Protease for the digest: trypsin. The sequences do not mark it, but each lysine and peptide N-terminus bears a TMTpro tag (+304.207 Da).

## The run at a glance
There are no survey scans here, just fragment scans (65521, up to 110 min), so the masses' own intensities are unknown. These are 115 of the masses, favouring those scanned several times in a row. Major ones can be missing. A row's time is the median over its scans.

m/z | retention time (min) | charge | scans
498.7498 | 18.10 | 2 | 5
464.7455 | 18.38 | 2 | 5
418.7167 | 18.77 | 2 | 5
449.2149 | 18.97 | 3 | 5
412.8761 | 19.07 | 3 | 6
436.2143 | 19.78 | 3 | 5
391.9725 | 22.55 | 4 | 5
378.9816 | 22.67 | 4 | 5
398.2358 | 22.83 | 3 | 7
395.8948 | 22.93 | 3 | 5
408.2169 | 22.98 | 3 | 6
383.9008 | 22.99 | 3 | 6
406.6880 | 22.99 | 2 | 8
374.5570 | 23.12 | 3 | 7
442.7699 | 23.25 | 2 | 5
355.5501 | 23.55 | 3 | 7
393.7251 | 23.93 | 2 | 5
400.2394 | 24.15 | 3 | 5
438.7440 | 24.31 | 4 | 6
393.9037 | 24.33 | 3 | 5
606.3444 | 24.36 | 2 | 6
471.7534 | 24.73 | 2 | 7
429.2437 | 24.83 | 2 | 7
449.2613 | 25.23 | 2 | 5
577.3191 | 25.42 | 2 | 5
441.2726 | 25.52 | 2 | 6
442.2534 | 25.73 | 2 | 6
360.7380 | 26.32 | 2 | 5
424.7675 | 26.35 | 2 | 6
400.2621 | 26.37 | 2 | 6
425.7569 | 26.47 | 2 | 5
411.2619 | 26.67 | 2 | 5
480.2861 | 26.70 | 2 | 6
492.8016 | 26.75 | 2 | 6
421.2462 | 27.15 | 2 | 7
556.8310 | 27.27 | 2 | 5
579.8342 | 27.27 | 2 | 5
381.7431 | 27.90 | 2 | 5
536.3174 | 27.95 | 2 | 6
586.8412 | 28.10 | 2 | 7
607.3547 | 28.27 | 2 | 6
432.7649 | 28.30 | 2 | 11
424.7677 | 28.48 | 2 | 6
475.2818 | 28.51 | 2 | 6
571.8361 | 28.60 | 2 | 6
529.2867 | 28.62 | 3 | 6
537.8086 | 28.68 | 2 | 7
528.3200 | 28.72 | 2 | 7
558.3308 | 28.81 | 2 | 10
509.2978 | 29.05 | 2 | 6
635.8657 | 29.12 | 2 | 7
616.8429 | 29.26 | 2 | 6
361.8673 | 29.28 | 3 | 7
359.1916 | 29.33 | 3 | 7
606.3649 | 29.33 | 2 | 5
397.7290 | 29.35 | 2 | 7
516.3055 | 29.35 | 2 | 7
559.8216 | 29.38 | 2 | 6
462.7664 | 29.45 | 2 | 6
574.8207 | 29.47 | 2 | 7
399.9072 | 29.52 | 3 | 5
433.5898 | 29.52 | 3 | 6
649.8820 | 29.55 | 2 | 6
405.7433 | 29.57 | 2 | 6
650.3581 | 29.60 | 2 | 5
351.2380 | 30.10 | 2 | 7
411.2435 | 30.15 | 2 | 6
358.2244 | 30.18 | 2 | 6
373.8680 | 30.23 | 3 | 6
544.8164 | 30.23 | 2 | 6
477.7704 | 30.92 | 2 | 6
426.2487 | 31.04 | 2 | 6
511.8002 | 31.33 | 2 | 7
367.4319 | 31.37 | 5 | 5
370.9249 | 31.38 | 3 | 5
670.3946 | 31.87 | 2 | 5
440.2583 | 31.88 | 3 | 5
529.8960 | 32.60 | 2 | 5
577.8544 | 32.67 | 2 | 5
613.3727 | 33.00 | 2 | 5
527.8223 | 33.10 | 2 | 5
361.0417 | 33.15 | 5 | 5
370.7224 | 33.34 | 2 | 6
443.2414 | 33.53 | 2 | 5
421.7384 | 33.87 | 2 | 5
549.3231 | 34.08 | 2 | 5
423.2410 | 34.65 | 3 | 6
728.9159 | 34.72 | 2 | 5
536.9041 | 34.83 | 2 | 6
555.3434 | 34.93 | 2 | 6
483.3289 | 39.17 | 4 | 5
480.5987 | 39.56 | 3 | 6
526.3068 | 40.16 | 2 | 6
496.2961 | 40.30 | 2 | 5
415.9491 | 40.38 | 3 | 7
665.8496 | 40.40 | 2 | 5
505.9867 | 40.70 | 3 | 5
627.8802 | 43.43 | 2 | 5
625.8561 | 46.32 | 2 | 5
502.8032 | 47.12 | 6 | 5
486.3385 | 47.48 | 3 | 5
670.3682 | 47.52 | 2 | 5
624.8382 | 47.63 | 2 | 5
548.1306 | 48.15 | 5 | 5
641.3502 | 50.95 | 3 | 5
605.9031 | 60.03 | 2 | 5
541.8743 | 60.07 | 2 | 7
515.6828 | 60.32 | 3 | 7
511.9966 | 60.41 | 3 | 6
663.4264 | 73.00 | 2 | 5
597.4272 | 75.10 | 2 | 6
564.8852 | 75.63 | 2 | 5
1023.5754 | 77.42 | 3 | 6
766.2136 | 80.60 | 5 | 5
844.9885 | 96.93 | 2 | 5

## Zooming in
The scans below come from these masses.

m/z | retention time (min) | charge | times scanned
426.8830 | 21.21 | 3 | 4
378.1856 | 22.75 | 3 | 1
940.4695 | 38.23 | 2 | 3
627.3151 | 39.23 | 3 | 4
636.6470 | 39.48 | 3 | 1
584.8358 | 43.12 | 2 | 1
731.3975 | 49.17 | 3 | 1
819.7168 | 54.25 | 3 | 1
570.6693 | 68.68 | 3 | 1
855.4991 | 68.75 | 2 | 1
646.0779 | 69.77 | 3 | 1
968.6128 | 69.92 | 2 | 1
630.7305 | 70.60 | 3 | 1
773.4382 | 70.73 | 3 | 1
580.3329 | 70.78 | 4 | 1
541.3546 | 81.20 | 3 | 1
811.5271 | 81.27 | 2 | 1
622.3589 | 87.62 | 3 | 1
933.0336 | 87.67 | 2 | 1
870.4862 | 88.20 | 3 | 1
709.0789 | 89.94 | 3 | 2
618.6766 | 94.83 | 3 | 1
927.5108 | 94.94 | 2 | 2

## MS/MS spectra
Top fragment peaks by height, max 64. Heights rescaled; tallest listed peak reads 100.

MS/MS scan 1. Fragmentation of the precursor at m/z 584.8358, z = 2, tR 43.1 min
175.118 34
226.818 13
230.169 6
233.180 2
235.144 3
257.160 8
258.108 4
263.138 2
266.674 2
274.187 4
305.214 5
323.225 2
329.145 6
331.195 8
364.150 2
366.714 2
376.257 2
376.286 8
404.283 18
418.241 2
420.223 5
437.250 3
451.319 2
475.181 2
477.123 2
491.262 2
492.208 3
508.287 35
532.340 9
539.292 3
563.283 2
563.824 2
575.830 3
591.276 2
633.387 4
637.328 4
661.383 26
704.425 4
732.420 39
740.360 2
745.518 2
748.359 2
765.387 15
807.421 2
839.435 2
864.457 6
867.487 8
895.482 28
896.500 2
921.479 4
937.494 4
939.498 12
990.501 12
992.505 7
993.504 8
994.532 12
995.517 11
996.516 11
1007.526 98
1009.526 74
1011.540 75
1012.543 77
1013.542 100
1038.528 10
Candidate: VQEAYVR
Conf.: 99%
Close rivals: n/a
Peak identities: 175.12 [y1] | 257.16 [y2-17] | 274.19 [y2] | 305.21 [tag ion] | 329.15 [internal QEA] | 364.15 [internal EAY] | 376.29 [a1] | 404.28 [b1] | 420.22 [y3-17] | 437.25 [y3] | 491.26 [y4-17] | 492.21 [internal QEAY] | 508.29 [y4] | 532.34 [b2] | 575.83 [precursor-18^2+] | 633.39 [a3] | 637.33 [y5] | 661.38 [b3] | 704.43 [a4] | 732.42 [b4] | 748.36 [y6-17] | 765.39 [y6] | 867.49 [a5] | 895.48 [b5]

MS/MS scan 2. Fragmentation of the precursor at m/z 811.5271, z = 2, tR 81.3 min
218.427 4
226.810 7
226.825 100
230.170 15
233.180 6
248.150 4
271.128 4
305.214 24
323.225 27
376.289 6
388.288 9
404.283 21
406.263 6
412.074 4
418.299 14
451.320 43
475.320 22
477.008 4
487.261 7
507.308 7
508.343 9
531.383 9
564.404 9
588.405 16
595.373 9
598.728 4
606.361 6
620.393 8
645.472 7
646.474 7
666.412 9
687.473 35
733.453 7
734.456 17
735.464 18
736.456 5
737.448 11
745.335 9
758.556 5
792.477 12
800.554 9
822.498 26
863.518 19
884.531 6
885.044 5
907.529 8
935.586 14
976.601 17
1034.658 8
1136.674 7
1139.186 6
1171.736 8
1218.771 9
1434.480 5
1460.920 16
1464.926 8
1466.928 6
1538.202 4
Candidate: VALVLSGGGIK
Conf.: 99%
Close rivals: n/a
Peak identities: 305.21 [tag ion] | 376.29 [a1] | 404.28 [b1] | 451.32 [y1] | 475.32 [b2] | 564.40 [y2] | 588.41 [b3] | 687.47 [b4] | 735.46 [y5] | 800.55 [b5] | 822.50 [y6] | 935.59 [y7] | 1034.66 [y8] | 1171.74 [b10] | 1218.77 [y10]

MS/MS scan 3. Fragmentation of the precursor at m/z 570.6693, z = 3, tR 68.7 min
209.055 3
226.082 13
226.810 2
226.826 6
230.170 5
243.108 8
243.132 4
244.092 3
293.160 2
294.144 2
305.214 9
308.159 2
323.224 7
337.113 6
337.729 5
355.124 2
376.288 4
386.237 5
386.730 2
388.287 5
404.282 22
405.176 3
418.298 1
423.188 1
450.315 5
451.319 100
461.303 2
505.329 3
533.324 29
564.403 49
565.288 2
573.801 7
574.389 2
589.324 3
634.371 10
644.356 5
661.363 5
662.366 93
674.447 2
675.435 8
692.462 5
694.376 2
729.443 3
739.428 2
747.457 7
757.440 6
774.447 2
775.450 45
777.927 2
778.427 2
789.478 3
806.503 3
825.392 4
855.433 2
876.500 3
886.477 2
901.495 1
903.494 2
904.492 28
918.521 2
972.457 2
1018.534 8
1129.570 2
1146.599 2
Candidate: VEELENQLK
Conf.: 99%
Close rivals: n/a
Peak identities: 226.08 [internal EN-18] | 243.11 [internal NQ] | 243.13 [internal EL] | 244.09 [internal EN] | 305.21 [tag ion] | 376.29 [a1] | 404.28 [b1] | 451.32 [y1] | 505.33 [a2] | 533.32 [b2] | 564.40 [y2] | 634.37 [a3] | 644.36 [b3-18] | 662.37 [b3] | 674.45 [y3-18] | 675.44 [y3-17] | 692.46 [y3] | 747.46 [a4] | 757.44 [b4-18] | 775.45 [b4] | 789.48 [y4-17] | 806.50 [y4] | 876.50 [a5] | 886.48 [b5-18] | 904.49 [b5] | 918.52 [y5-17] | 1018.53 [b6] | 1129.57 [b7-17] | 1146.60 [b7]

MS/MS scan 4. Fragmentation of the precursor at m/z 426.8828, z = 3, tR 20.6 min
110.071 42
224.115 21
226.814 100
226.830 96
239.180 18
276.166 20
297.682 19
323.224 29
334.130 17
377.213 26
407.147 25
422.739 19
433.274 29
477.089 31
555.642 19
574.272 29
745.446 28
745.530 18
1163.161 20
Candidate: no confident match

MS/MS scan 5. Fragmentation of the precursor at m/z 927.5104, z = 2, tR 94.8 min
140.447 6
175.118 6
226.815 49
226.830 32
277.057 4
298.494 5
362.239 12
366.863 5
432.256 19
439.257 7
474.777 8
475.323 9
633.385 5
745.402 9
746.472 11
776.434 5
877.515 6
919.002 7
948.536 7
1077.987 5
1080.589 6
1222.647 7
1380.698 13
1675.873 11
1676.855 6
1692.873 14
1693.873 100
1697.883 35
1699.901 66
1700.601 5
Candidate: GLGTLMAMTLESVAR
Conf.: 99%
Close rivals: n/a
Peak identities: 175.12 [y1] | 362.24 [b1] | 432.26 [y4] | 475.32 [b2] | 633.39 [b4] | 746.47 [b5] | 877.52 [b6] | 919.00 [precursor-17^2+] | 948.54 [b7]

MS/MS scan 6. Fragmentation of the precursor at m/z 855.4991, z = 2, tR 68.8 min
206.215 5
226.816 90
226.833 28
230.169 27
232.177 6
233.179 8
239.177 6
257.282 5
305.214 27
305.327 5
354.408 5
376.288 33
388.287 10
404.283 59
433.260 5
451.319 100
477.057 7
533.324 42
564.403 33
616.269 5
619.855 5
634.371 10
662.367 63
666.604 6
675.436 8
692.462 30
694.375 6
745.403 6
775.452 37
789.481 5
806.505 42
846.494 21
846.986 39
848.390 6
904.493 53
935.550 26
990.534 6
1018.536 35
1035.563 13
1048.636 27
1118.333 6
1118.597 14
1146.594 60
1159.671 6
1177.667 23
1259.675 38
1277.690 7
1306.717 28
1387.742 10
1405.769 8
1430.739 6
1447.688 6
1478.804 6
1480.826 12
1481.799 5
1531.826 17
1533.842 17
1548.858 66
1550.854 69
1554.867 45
Same neutral mass as scan 3, in a different charge state and at about the same time. Shared peaks include that scan's b4, b5, b6, b7, y1, y2, y3 and y4.
Candidate: VEELENQLK
Conf.: 99%
Close rivals: n/a
Peak identities: 305.21 [tag ion] | 376.29 [a1] | 404.28 [b1] | 451.32 [y1] | 533.32 [b2] | 564.40 [y2] | 634.37 [a3] | 662.37 [b3] | 675.44 [y3-17] | 692.46 [y3] | 775.45 [b4] | 789.48 [y4-17] | 806.51 [y4] | 846.49 [precursor-18^2+] | 846.99 [precursor-17^2+] | 904.49 [b5] | 935.55 [y5] | 1018.54 [b6] | 1048.64 [y6] | 1118.60 [a7] | 1146.59 [b7] | 1159.67 [y7-18] | 1177.67 [y7] | 1259.68 [b8] | 1306.72 [y8]

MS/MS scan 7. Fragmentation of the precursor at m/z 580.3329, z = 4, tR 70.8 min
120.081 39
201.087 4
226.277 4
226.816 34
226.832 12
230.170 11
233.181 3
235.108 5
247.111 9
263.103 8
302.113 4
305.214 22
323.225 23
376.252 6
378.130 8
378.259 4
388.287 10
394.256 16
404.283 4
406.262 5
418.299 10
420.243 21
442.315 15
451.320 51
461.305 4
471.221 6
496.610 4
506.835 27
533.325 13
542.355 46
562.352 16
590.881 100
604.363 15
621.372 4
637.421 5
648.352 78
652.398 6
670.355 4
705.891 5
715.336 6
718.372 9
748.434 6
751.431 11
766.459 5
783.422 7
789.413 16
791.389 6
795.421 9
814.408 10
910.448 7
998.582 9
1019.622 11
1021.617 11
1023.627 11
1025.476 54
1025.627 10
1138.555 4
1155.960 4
Candidate: DLDFDDLPAEKK
Conf.: 99%
Close rivals: n/a
Peak identities: 120.08 [imm(F)] | 201.09 [internal AE] | 235.11 [internal DF-28] | 263.10 [internal DF] | 305.21 [tag ion] | 378.13 [internal DFD] | 394.26 [y5^3+] | 420.24 [b1] | 442.32 [y2^2+] | 451.32 [y1] | 506.84 [y3^2+] | 533.33 [b2] | 542.36 [y4^2+] | 562.35 [internal EK] | 590.88 [y5^2+] | 648.35 [b3] | 795.42 [b4] | 910.45 [b5] | 1025.48 [b6] | 1138.56 [b7]

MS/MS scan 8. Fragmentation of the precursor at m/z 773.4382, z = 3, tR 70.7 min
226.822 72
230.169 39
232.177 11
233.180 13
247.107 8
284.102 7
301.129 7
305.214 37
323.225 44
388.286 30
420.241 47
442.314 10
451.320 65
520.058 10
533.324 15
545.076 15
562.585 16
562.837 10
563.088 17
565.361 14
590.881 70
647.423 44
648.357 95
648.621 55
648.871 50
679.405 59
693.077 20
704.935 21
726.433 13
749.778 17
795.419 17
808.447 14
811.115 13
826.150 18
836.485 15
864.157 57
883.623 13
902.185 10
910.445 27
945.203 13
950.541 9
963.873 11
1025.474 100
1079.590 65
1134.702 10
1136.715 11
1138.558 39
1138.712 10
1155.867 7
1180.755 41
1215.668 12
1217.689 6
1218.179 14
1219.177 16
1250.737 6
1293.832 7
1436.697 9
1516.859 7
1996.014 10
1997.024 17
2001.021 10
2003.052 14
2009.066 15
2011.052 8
The same neutral mass as scan 7, in a different charge state and at about the same time. Recurring here: that scan's b3, b4, b5, b6, b7, y1, y2^2+ and y5^2+.
Candidate: DLDFDDLPAEKK
Conf.: 99%
Close rivals: n/a
Peak identities: 305.21 [tag ion] | 420.24 [b1] | 442.31 [y2^2+] | 451.32 [y1] | 533.32 [b2] | 590.88 [y5^2+] | 647.42 [y6^2+] | 648.36 [b3] | 704.94 [y7^2+] | 795.42 [b4] | 883.62 [y2] | 910.45 [b5] | 1025.47 [b6] | 1138.56 [b7] | 1180.76 [y5] | 1293.83 [y6]

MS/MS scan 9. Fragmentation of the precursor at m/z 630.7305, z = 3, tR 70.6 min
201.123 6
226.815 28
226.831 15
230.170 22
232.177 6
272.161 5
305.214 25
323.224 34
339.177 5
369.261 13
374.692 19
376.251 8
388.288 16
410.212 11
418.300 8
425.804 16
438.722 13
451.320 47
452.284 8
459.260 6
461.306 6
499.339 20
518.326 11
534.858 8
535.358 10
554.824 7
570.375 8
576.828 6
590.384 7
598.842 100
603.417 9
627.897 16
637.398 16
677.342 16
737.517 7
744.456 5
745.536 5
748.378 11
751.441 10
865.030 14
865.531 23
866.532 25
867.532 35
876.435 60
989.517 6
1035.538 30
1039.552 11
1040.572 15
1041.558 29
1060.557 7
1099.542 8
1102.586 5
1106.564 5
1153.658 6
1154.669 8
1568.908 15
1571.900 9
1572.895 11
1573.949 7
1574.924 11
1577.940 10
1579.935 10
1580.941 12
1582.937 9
Candidate: KIFAANWK
Conf.: 99%
Close rivals: n/a
Peak identities: 305.21 [tag ion] | 369.26 [b1^2+] | 425.80 [b2^2+] | 451.32 [y1] | 499.34 [b3^2+] | 534.86 [b4^2+] | 535.36 [b4^2+ 13C] | 570.38 [b5^2+] | 637.40 [y2] | 737.52 [b1] | 751.44 [y3] | 1153.66 [y7] | 1154.67 [y7 13C]

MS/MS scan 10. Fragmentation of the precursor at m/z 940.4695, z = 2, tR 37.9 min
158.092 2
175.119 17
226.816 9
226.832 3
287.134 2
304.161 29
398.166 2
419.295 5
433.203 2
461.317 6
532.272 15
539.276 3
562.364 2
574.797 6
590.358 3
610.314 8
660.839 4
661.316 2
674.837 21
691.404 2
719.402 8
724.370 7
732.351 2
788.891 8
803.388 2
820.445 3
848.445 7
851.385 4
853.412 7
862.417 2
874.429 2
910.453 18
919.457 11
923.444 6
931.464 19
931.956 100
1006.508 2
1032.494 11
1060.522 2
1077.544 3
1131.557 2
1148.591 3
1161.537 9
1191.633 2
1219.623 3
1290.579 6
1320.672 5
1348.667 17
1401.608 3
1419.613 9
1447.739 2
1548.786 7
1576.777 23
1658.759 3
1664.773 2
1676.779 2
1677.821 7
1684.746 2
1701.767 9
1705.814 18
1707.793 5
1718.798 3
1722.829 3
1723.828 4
Candidate: REEESAAAAEVEER
Conf.: 99%
Close rivals: n/a
Peak identities: 158.09 [y1-17] | 175.12 [y1] | 287.13 [y2-17] | 304.16 [y2] | 433.20 [y3] | 461.32 [b1] | 532.27 [y4] | 539.28 [b7^2+] | 562.36 [a2] | 574.80 [b8^2+] | 590.36 [b2] | 610.31 [b9^2+] | 661.32 [y5] | 674.84 [b10^2+] | 691.40 [a3] | 719.40 [b3] | 724.37 [b11^2+] | 732.35 [y6] | 788.89 [b12^2+] | 803.39 [y7] | 820.45 [a4] | 848.45 [b4] | 853.41 [b13^2+] | 874.43 [y8] | 931.46 [precursor-18^2+] | 931.96 [precursor-17^2+] | 1006.51 [b6] | 1032.49 [y10] | 1060.52 [b7-17] | 1077.54 [b7] | 1131.56 [b8-17] | 1148.59 [b8] | 1161.54 [y11] | 1191.63 [a9] | 1219.62 [b9] | 1290.58 [y12] | 1320.67 [a10] | 1348.67 [b10] | 1401.61 [y13-18] | 1419.61 [y13] | 1447.74 [b11] | 1548.79 [a12] | 1576.78 [b12] | 1677.82 [a13] | 1705.81 [b13]

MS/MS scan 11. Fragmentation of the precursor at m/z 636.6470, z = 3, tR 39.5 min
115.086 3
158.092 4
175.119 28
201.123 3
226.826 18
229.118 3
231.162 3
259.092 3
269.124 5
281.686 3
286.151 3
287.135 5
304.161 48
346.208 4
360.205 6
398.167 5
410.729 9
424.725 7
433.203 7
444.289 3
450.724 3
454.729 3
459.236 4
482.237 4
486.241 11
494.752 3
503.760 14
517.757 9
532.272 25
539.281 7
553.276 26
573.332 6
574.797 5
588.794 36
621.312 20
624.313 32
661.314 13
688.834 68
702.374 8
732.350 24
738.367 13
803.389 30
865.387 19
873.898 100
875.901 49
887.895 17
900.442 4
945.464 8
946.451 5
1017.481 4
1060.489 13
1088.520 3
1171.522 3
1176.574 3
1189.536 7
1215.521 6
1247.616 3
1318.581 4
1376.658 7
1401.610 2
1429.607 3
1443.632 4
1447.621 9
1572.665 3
Relative to scan 10, this peptide measures about 27.99 Da heavier. Recurring here: scan 10's y1, y2, y3, y4, y5, y6 and y7. Shifted by that mass, divided by the ion's charge: that scan's b7^2+ to 553.28, b8 to 1176.57, b8^2+ to 588.79, b9 to 1247.62, b9^2+ to 624.31.
Candidate: REEES[Formyl]AAAAEVEER
Conf.: 90%
Close rivals: n/a
Peak identities: 158.09 [y1-17] | 175.12 [y1] | 201.12 [internal EV-28] | 229.12 [internal EV] | 231.16 [b1^2+] | 259.09 [internal EE] | 286.15 [y2-18] | 287.14 [y2-17] | 304.16 [y2] | 360.21 [b3^2+] | 424.73 [b4^2+] | 433.20 [y3] | 482.24 [b5^2+] | 517.76 [b6^2+] | 532.27 [y4] | 553.28 [b7^2+] | 573.33 [b2-17] | 588.79 [b8^2+] | 624.31 [b9^2+] | 661.31 [y5] | 688.83 [b10^2+] | 702.37 [b3-17] | 732.35 [y6] | 738.37 [b11^2+] | 803.39 [y7] | 945.46 [y9] | 946.45 [b5-17] | 1017.48 [b6-17] | 1060.49 [y10] | 1088.52 [b7-17] | 1171.52 [y11-18] | 1176.57 [b8] | 1189.54 [y11] | 1247.62 [b9] | 1318.58 [y12] | 1376.66 [b10] | 1429.61 [y13-18] | 1447.62 [y13]

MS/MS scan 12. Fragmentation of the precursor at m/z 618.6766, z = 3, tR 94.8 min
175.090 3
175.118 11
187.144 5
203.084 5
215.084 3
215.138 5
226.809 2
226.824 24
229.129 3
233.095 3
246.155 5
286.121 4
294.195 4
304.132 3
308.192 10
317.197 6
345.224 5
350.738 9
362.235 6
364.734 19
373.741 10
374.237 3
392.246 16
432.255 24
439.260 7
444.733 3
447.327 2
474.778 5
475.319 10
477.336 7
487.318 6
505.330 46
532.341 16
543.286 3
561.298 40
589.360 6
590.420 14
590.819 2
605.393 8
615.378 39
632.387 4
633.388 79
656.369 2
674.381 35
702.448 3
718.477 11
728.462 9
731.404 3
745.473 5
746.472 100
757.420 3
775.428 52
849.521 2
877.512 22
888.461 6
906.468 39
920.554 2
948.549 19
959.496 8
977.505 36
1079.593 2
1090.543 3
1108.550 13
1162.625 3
Same neutral mass as scan 5, at another charge and at about the same time. Recurring here: scan 5's b1, b2, b4, b5, b6, b7, y1 and y4.
Candidate: GLGTLMAMTLESVAR
Conf.: 99%
Close rivals: n/a
Peak identities: 175.09 [internal MA-28] | 175.12 [y1] | 187.14 [internal TL-28] | 203.08 [internal MA] | 215.08 [internal MT-18] | 215.14 [internal TL] | 229.13 [y2-17] | 233.10 [internal MT] | 246.16 [y2] | 286.12 [internal AMT-18] | 304.13 [internal AMT] | 345.22 [y3] | 362.24 [b1] | 432.26 [y4] | 444.73 [y8-18^2+] | 447.33 [a2] | 475.32 [b2] | 532.34 [b3] | 543.29 [y5-18] | 561.30 [y5] | 605.39 [a4] | 615.38 [b4-18] | 633.39 [b4] | 656.37 [y6-18] | 674.38 [y6] | 718.48 [a5] | 728.46 [b5-18] | 746.47 [b5] | 757.42 [y7-18] | 775.43 [y7] | 849.52 [a6] | 877.51 [b6] | 888.46 [y8-18] | 906.47 [y8] | 920.55 [a7] | 948.55 [b7] | 959.50 [y9-18] | 977.51 [y9] | 1079.59 [b8] | 1090.54 [y10-18] | 1108.55 [y10] | 1162.63 [b9-18]

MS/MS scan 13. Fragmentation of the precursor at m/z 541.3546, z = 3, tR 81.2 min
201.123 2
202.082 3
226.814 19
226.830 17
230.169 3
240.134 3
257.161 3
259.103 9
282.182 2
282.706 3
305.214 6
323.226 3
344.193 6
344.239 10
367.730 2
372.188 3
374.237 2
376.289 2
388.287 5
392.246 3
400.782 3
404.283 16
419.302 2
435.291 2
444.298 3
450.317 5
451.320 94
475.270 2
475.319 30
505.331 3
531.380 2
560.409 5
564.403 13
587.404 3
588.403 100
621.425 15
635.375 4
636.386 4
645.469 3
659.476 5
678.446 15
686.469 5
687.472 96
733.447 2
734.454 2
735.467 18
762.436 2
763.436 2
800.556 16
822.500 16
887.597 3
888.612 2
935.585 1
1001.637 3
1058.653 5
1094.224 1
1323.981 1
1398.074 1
Same neutral mass as scan 2, in a different charge state and at about the same time. The peaks in common include that scan's b3, b4, b5, y1, y2, y5, y6 and y7.
Candidate: VALVLSGGGIK
Conf.: 99%
Close rivals: n/a
Peak identities: 201.12 [internal LS] | 202.08 [internal SGG] | 259.10 [internal SGGG] | 282.71 [y2^2+] | 305.21 [tag ion] | 376.29 [a1] | 404.28 [b1] | 451.32 [y1] | 475.32 [b2] | 560.41 [a3] | 564.40 [y2] | 588.40 [b3] | 621.43 [y3] | 659.48 [a4] | 678.45 [y4] | 687.47 [b4] | 735.47 [y5] | 800.56 [b5] | 822.50 [y6] | 935.59 [y7] | 1001.64 [b8] | 1058.65 [b9]

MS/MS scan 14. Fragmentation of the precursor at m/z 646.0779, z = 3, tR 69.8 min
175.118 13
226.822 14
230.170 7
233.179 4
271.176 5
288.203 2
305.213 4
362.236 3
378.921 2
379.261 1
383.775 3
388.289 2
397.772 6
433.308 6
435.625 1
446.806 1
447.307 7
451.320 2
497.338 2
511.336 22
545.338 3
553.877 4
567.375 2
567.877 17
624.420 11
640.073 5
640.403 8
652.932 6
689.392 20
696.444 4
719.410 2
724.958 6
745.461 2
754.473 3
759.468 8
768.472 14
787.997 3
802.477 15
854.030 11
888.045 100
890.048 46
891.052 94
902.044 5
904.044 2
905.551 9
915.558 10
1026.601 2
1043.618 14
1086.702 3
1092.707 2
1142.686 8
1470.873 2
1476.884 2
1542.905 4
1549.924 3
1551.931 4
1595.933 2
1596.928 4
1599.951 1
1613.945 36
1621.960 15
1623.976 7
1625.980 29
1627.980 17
Candidate: GKVQLLGSGSILR
Conf.: 99%
Close rivals: n/a
Peak identities: 175.12 [y1] | 271.18 [y2-17] | 288.20 [y2] | 305.21 [tag ion] | 362.24 [b1] | 397.77 [b2^2+] | 447.31 [b3^2+] | 511.34 [b4^2+] | 545.34 [y5] | 567.88 [b5^2+] | 624.42 [b6^2+] | 640.07 [precursor-18^3+] | 640.40 [precursor-17^3+] | 652.93 [b7^2+] | 689.39 [y7] | 696.44 [b8^2+] | 724.96 [b9^2+] | 759.47 [b10-18^2+] | 768.47 [b10^2+] | 788.00 [y12^2+] | 802.48 [y8] | 915.56 [y9] | 1026.60 [y10-17] | 1043.62 [y10] | 1142.69 [y11]

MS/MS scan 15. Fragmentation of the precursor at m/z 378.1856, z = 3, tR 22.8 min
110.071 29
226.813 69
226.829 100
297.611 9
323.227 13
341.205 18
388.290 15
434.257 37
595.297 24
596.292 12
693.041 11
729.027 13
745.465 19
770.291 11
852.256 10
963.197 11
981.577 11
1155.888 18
Candidate: no reliable match

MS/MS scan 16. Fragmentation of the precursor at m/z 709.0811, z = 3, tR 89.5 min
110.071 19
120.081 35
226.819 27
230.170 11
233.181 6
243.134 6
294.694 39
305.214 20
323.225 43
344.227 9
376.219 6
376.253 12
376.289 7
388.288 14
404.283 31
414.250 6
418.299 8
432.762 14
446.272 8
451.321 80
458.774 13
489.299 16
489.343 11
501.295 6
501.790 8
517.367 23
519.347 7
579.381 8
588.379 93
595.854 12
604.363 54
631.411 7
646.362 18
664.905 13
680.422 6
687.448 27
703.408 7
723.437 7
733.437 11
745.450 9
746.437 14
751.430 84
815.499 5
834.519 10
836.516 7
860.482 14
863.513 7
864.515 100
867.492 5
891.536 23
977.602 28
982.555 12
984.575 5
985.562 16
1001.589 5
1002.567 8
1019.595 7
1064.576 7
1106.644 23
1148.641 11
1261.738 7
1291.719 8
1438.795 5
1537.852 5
Candidate: ALDFLLEQGFVHK
Conf.: 99%
Close rivals: n/a
Peak identities: 110.07 [imm(H)] | 120.08 [imm(F)] | 243.13 [internal LE] | 294.69 [y2^2+] | 305.21 [tag ion] | 344.23 [y3^2+] | 376.25 [b1] | 446.27 [y5^2+] | 451.32 [y1] | 501.79 [y6-17^2+] | 588.38 [y2] | 604.36 [b3] | 687.45 [y3] | 703.41 [precursor-17^3+] | 723.44 [a4] | 751.43 [b4] | 834.52 [y4] | 836.52 [a5] | 864.52 [b5] | 891.54 [y5] | 977.60 [b6] | 1002.57 [y6-17] | 1019.60 [y6] | 1106.64 [b7] | 1148.64 [y7] | 1291.72 [b9] | 1438.80 [b10] | 1537.85 [b11]

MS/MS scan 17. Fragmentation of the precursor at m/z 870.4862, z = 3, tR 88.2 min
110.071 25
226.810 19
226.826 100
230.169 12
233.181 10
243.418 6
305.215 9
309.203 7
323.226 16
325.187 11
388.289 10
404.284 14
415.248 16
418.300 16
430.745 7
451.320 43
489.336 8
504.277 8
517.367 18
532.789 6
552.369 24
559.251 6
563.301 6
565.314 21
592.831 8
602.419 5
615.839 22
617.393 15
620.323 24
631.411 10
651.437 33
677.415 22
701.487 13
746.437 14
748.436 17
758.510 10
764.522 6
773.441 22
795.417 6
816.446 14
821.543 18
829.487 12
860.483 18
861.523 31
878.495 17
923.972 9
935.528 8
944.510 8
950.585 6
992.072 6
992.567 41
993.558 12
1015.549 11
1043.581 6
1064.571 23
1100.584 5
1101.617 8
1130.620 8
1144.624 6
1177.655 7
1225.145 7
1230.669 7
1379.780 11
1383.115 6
Candidate: LAQMLMHTPFNAEGIVTK
Conf.: 99%
Close rivals: n/a
Peak identities: 110.07 [imm(H)] | 305.22 [tag ion] | 418.30 [b1] | 451.32 [y1] | 489.34 [b2] | 552.37 [y2] | 559.25 [internal PFNAE] | 565.31 [b7^2+] | 615.84 [b8^2+] | 617.39 [b3] | 651.44 [y3] | 748.44 [b4] | 764.52 [y4] | 821.54 [y5] | 861.52 [b5] | 950.59 [y6] | 992.57 [b6] | 1230.67 [b8] | 1379.78 [y10]

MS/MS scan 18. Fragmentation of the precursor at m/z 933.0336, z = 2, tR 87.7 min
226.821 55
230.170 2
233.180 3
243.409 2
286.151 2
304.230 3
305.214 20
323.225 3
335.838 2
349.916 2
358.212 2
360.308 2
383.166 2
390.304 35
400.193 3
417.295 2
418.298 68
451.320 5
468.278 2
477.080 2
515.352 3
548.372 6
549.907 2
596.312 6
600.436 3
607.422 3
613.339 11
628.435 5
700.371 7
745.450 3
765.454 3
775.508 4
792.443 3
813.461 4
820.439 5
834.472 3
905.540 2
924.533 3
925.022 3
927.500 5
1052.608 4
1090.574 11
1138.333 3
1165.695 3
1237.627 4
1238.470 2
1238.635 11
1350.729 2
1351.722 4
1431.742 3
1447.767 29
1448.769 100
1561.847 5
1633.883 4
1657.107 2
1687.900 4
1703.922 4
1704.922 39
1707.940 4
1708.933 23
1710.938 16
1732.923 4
Candidate: LPLFYNLSPVNQR
Conf.: 99%
Close rivals: n/a
Peak identities: 286.15 [y2-17] | 305.21 [tag ion] | 358.21 [internal PLF] | 390.30 [a1] | 400.19 [y3-17] | 418.30 [b1] | 515.35 [b2] | 596.31 [y5-17] | 600.44 [a3] | 613.34 [y5] | 628.44 [b3] | 700.37 [y6] | 775.51 [b4] | 813.46 [y7] | 924.53 [precursor-17^2+] | 927.50 [y8] | 1052.61 [b6] | 1090.57 [y9] | 1165.70 [b7] | 1237.63 [y10] | 1350.73 [y11] | 1447.77 [y12]

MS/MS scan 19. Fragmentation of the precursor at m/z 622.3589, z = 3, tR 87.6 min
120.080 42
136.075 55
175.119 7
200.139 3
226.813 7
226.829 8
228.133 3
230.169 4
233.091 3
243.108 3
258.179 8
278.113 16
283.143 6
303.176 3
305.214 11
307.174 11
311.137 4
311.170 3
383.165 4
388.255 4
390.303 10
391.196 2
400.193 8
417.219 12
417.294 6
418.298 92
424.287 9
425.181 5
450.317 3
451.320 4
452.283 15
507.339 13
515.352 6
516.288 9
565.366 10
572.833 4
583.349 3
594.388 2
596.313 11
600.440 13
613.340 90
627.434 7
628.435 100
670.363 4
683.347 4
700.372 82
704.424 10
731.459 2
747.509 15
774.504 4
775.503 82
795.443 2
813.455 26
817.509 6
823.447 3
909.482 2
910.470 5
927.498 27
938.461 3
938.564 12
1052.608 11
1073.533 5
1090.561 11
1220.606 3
Same neutral mass as scan 18, in a different charge state and at about the same time. Recurring here: scan 18's b3, b4, b6, y5, y6, y7, y8 and y9.
Candidate: LPLFYNLSPVNQR
Conf.: 99%
Close rivals: n/a
Peak identities: 120.08 [imm(F)] | 136.08 [imm(Y)] | 175.12 [y1] | 200.14 [internal NL-28] | 228.13 [internal NL] | 243.11 [internal NQ] | 278.11 [internal YN] | 283.14 [internal FY-28] | 303.18 [y2] | 305.21 [tag ion] | 307.17 [y5^2+] | 311.14 [internal FY] | 311.17 [internal PVN] | 390.30 [a1] | 391.20 [internal YNL] | 400.19 [y3-17] | 417.22 [y3] | 418.30 [b1] | 425.18 [internal FYN] | 515.35 [b2] | 516.29 [y4] | 596.31 [y5-17] | 600.44 [a3] | 613.34 [y5] | 628.44 [b3] | 683.35 [y6-17] | 700.37 [y6] | 747.51 [a4] | 775.50 [b4] | 795.44 [y7-18] | 813.46 [y7] | 909.48 [y8-18] | 910.47 [y8-17] | 927.50 [y8] | 938.56 [b5] | 1052.61 [b6] | 1073.53 [y9-17] | 1090.56 [y9] | 1220.61 [y10-17]

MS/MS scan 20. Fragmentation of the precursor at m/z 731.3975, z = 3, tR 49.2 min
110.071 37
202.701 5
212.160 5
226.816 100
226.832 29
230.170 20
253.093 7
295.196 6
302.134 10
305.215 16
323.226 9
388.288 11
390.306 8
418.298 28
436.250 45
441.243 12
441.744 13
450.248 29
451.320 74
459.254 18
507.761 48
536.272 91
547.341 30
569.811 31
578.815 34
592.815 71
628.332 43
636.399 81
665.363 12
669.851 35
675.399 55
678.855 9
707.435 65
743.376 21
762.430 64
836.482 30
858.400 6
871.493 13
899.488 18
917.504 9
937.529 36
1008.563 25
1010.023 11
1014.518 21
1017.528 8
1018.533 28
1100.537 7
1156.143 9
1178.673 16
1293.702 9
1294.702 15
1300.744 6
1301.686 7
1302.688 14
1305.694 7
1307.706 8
Candidate: LEQSHN[Deamidated]GLATEAGQK
Conf.: 99%
Close rivals: n/a
Peak identities: 110.07 [imm(H)] | 253.09 [internal HN[Deamidated]] | 302.13 [internal ATE] | 305.22 [tag ion] | 390.31 [a1] | 418.30 [b1] | 441.24 [b5-18^2+] | 441.74 [b5-18^2+ 13C] | 450.25 [b5^2+] | 451.32 [y1] | 507.76 [b6^2+] | 536.27 [b7^2+] | 547.34 [b2] | 592.82 [b8^2+] | 628.33 [b9^2+] | 636.40 [y3] | 669.85 [b10-18^2+] | 675.40 [b3] | 678.86 [b10^2+] | 707.44 [y4] | 743.38 [b11^2+] | 762.43 [b4] | 836.48 [y5] | 871.49 [a5] | 899.49 [b5] | 937.53 [y6] | 1008.56 [y7] | 1014.52 [b6] | 1178.67 [y9] | 1293.70 [y10]

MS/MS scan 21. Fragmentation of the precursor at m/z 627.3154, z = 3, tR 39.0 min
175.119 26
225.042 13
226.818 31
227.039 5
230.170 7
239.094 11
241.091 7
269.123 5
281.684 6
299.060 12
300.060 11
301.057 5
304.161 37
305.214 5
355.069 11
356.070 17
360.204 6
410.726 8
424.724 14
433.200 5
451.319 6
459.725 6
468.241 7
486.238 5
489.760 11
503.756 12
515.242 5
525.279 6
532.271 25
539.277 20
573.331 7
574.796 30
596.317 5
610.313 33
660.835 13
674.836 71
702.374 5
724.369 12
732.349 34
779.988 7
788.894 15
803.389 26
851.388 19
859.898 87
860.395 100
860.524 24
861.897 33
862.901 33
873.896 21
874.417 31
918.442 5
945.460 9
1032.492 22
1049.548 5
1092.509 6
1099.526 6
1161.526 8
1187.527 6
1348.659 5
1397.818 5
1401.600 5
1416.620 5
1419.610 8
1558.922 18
Same neutral mass as scan 10, in a different charge state. Shared peaks include that scan's y3, y4, y6, y7, y8, y10, y11 and y13.
Candidate: REEESAAAAEVEER
Conf.: 99%
Close rivals: n/a
Peak identities: 175.12 [y1] | 304.16 [y2] | 305.21 [tag ion] | 360.20 [b3^2+] | 424.72 [b4^2+] | 433.20 [y3] | 459.73 [b5-17^2+] | 468.24 [b5^2+] | 503.76 [b6^2+] | 515.24 [y4-17] | 532.27 [y4] | 539.28 [b7^2+] | 573.33 [b2-17] | 574.80 [b8^2+] | 610.31 [b9^2+] | 674.84 [b10^2+] | 702.37 [b3-17] | 724.37 [b11^2+] | 732.35 [y6] | 788.89 [b12^2+] | 803.39 [y7] | 874.42 [y8] | 918.44 [b5-17] | 945.46 [y9] | 1032.49 [y10] | 1161.53 [y11] | 1348.66 [b10] | 1401.60 [y13-18] | 1419.61 [y13]

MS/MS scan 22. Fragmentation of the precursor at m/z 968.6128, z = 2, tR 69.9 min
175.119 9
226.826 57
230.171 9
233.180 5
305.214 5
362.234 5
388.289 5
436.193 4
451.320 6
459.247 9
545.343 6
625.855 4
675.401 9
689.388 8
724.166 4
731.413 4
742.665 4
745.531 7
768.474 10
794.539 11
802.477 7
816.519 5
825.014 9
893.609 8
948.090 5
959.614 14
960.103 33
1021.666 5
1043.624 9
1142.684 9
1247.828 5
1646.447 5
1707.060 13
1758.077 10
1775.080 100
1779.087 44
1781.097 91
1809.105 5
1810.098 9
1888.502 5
The same neutral mass as scan 14, at another charge and at about the same time. Shared peaks include that scan's b1, b10^2+, y1, y5, y7, y8, y10 and y11.
Candidate: GKVQLLGSGSILR
Conf.: 99%
Close rivals: n/a
Peak identities: 175.12 [y1] | 305.21 [tag ion] | 362.23 [b1] | 545.34 [y5] | 689.39 [y7] | 768.47 [b10^2+] | 794.54 [b2] | 802.48 [y8] | 825.01 [b11^2+] | 893.61 [b3] | 959.61 [precursor-18^2+] | 960.10 [precursor-17^2+] | 1021.67 [b4] | 1043.62 [y10] | 1142.68 [y11] | 1247.83 [b6]

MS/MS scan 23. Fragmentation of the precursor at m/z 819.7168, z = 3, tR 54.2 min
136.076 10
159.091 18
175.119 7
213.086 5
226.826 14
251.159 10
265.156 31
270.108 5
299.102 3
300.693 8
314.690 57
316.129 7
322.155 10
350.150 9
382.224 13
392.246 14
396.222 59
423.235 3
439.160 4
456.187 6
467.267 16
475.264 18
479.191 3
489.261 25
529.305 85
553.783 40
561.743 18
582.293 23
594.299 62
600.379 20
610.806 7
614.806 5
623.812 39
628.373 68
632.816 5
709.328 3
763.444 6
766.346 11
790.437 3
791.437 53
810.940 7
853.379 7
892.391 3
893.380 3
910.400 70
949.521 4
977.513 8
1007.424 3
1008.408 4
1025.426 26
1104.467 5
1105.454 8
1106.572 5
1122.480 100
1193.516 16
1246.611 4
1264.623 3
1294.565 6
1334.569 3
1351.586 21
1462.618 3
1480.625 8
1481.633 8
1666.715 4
Candidate: SHVYWEGTAPDGSGDGNFTR
Conf.: 99%
Close rivals: n/a
Peak identities: 136.08 [imm(Y)] | 159.09 [imm(W)] | 175.12 [y1] | 213.09 [internal PD] | 265.16 [b2^2+] | 270.11 [internal PDG] | 314.69 [b3^2+] | 316.13 [internal WE] | 322.16 [internal YW-28] | 350.15 [internal YW] | 392.25 [b1] | 396.22 [b4^2+] | 423.24 [y3] | 479.19 [internal YWE] | 489.26 [b5^2+] | 529.31 [b2] | 553.78 [b6^2+] | 561.74 [y11^2+] | 582.29 [b7^2+] | 594.30 [y5] | 600.38 [a3] | 623.81 [b8-18^2+] | 628.37 [b3] | 632.82 [b8^2+] | 709.33 [y6] | 763.44 [a4] | 766.35 [y7] | 791.44 [b4] | 853.38 [y8] | 892.39 [y9-18] | 893.38 [y9-17] | 910.40 [y9] | 949.52 [a5] | 977.51 [b5] | 1007.42 [y10-18] | 1008.41 [y10-17] | 1025.43 [y10] | 1104.47 [y11-18] | 1105.45 [y11-17] | 1122.48 [y11] | 1193.52 [y12] | 1246.61 [b8-18] | 1264.62 [b8] | 1294.57 [y13] | 1334.57 [y14-17] | 1351.59 [y14] | 1462.62 [y15-18] | 1480.63 [y15] | 1481.63 [y15 13C] | 1666.72 [y16]

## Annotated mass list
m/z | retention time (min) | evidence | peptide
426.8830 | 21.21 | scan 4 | unlabelled
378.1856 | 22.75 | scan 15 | unlabelled
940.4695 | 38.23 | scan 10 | REEESAAAAEVEER
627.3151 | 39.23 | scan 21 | REEESAAAAEVEER
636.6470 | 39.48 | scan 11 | REEES[Formyl]AAAAEVEER
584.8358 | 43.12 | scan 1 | VQEAYVR
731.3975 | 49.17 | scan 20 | LEQSHN[Deamidated]GLATEAGQK
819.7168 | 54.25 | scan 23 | SHVYWEGTAPDGSGDGNFTR
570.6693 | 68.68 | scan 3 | VEELENQLK
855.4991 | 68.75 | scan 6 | VEELENQLK
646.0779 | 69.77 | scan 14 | GKVQLLGSGSILR
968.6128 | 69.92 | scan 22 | GKVQLLGSGSILR
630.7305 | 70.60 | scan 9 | KIFAANWK
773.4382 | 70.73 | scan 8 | DLDFDDLPAEKK
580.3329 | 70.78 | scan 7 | DLDFDDLPAEKK
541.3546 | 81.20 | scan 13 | VALVLSGGGIK
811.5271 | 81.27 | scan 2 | VALVLSGGGIK
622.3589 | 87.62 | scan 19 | LPLFYNLSPVNQR
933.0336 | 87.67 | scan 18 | LPLFYNLSPVNQR
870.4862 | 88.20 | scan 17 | LAQMLMHTPFNAEGIVTK
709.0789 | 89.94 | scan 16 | ALDFLLEQGFVHK
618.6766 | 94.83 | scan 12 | GLGTLMAMTLESVAR
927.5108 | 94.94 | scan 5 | GLGTLMAMTLESVAR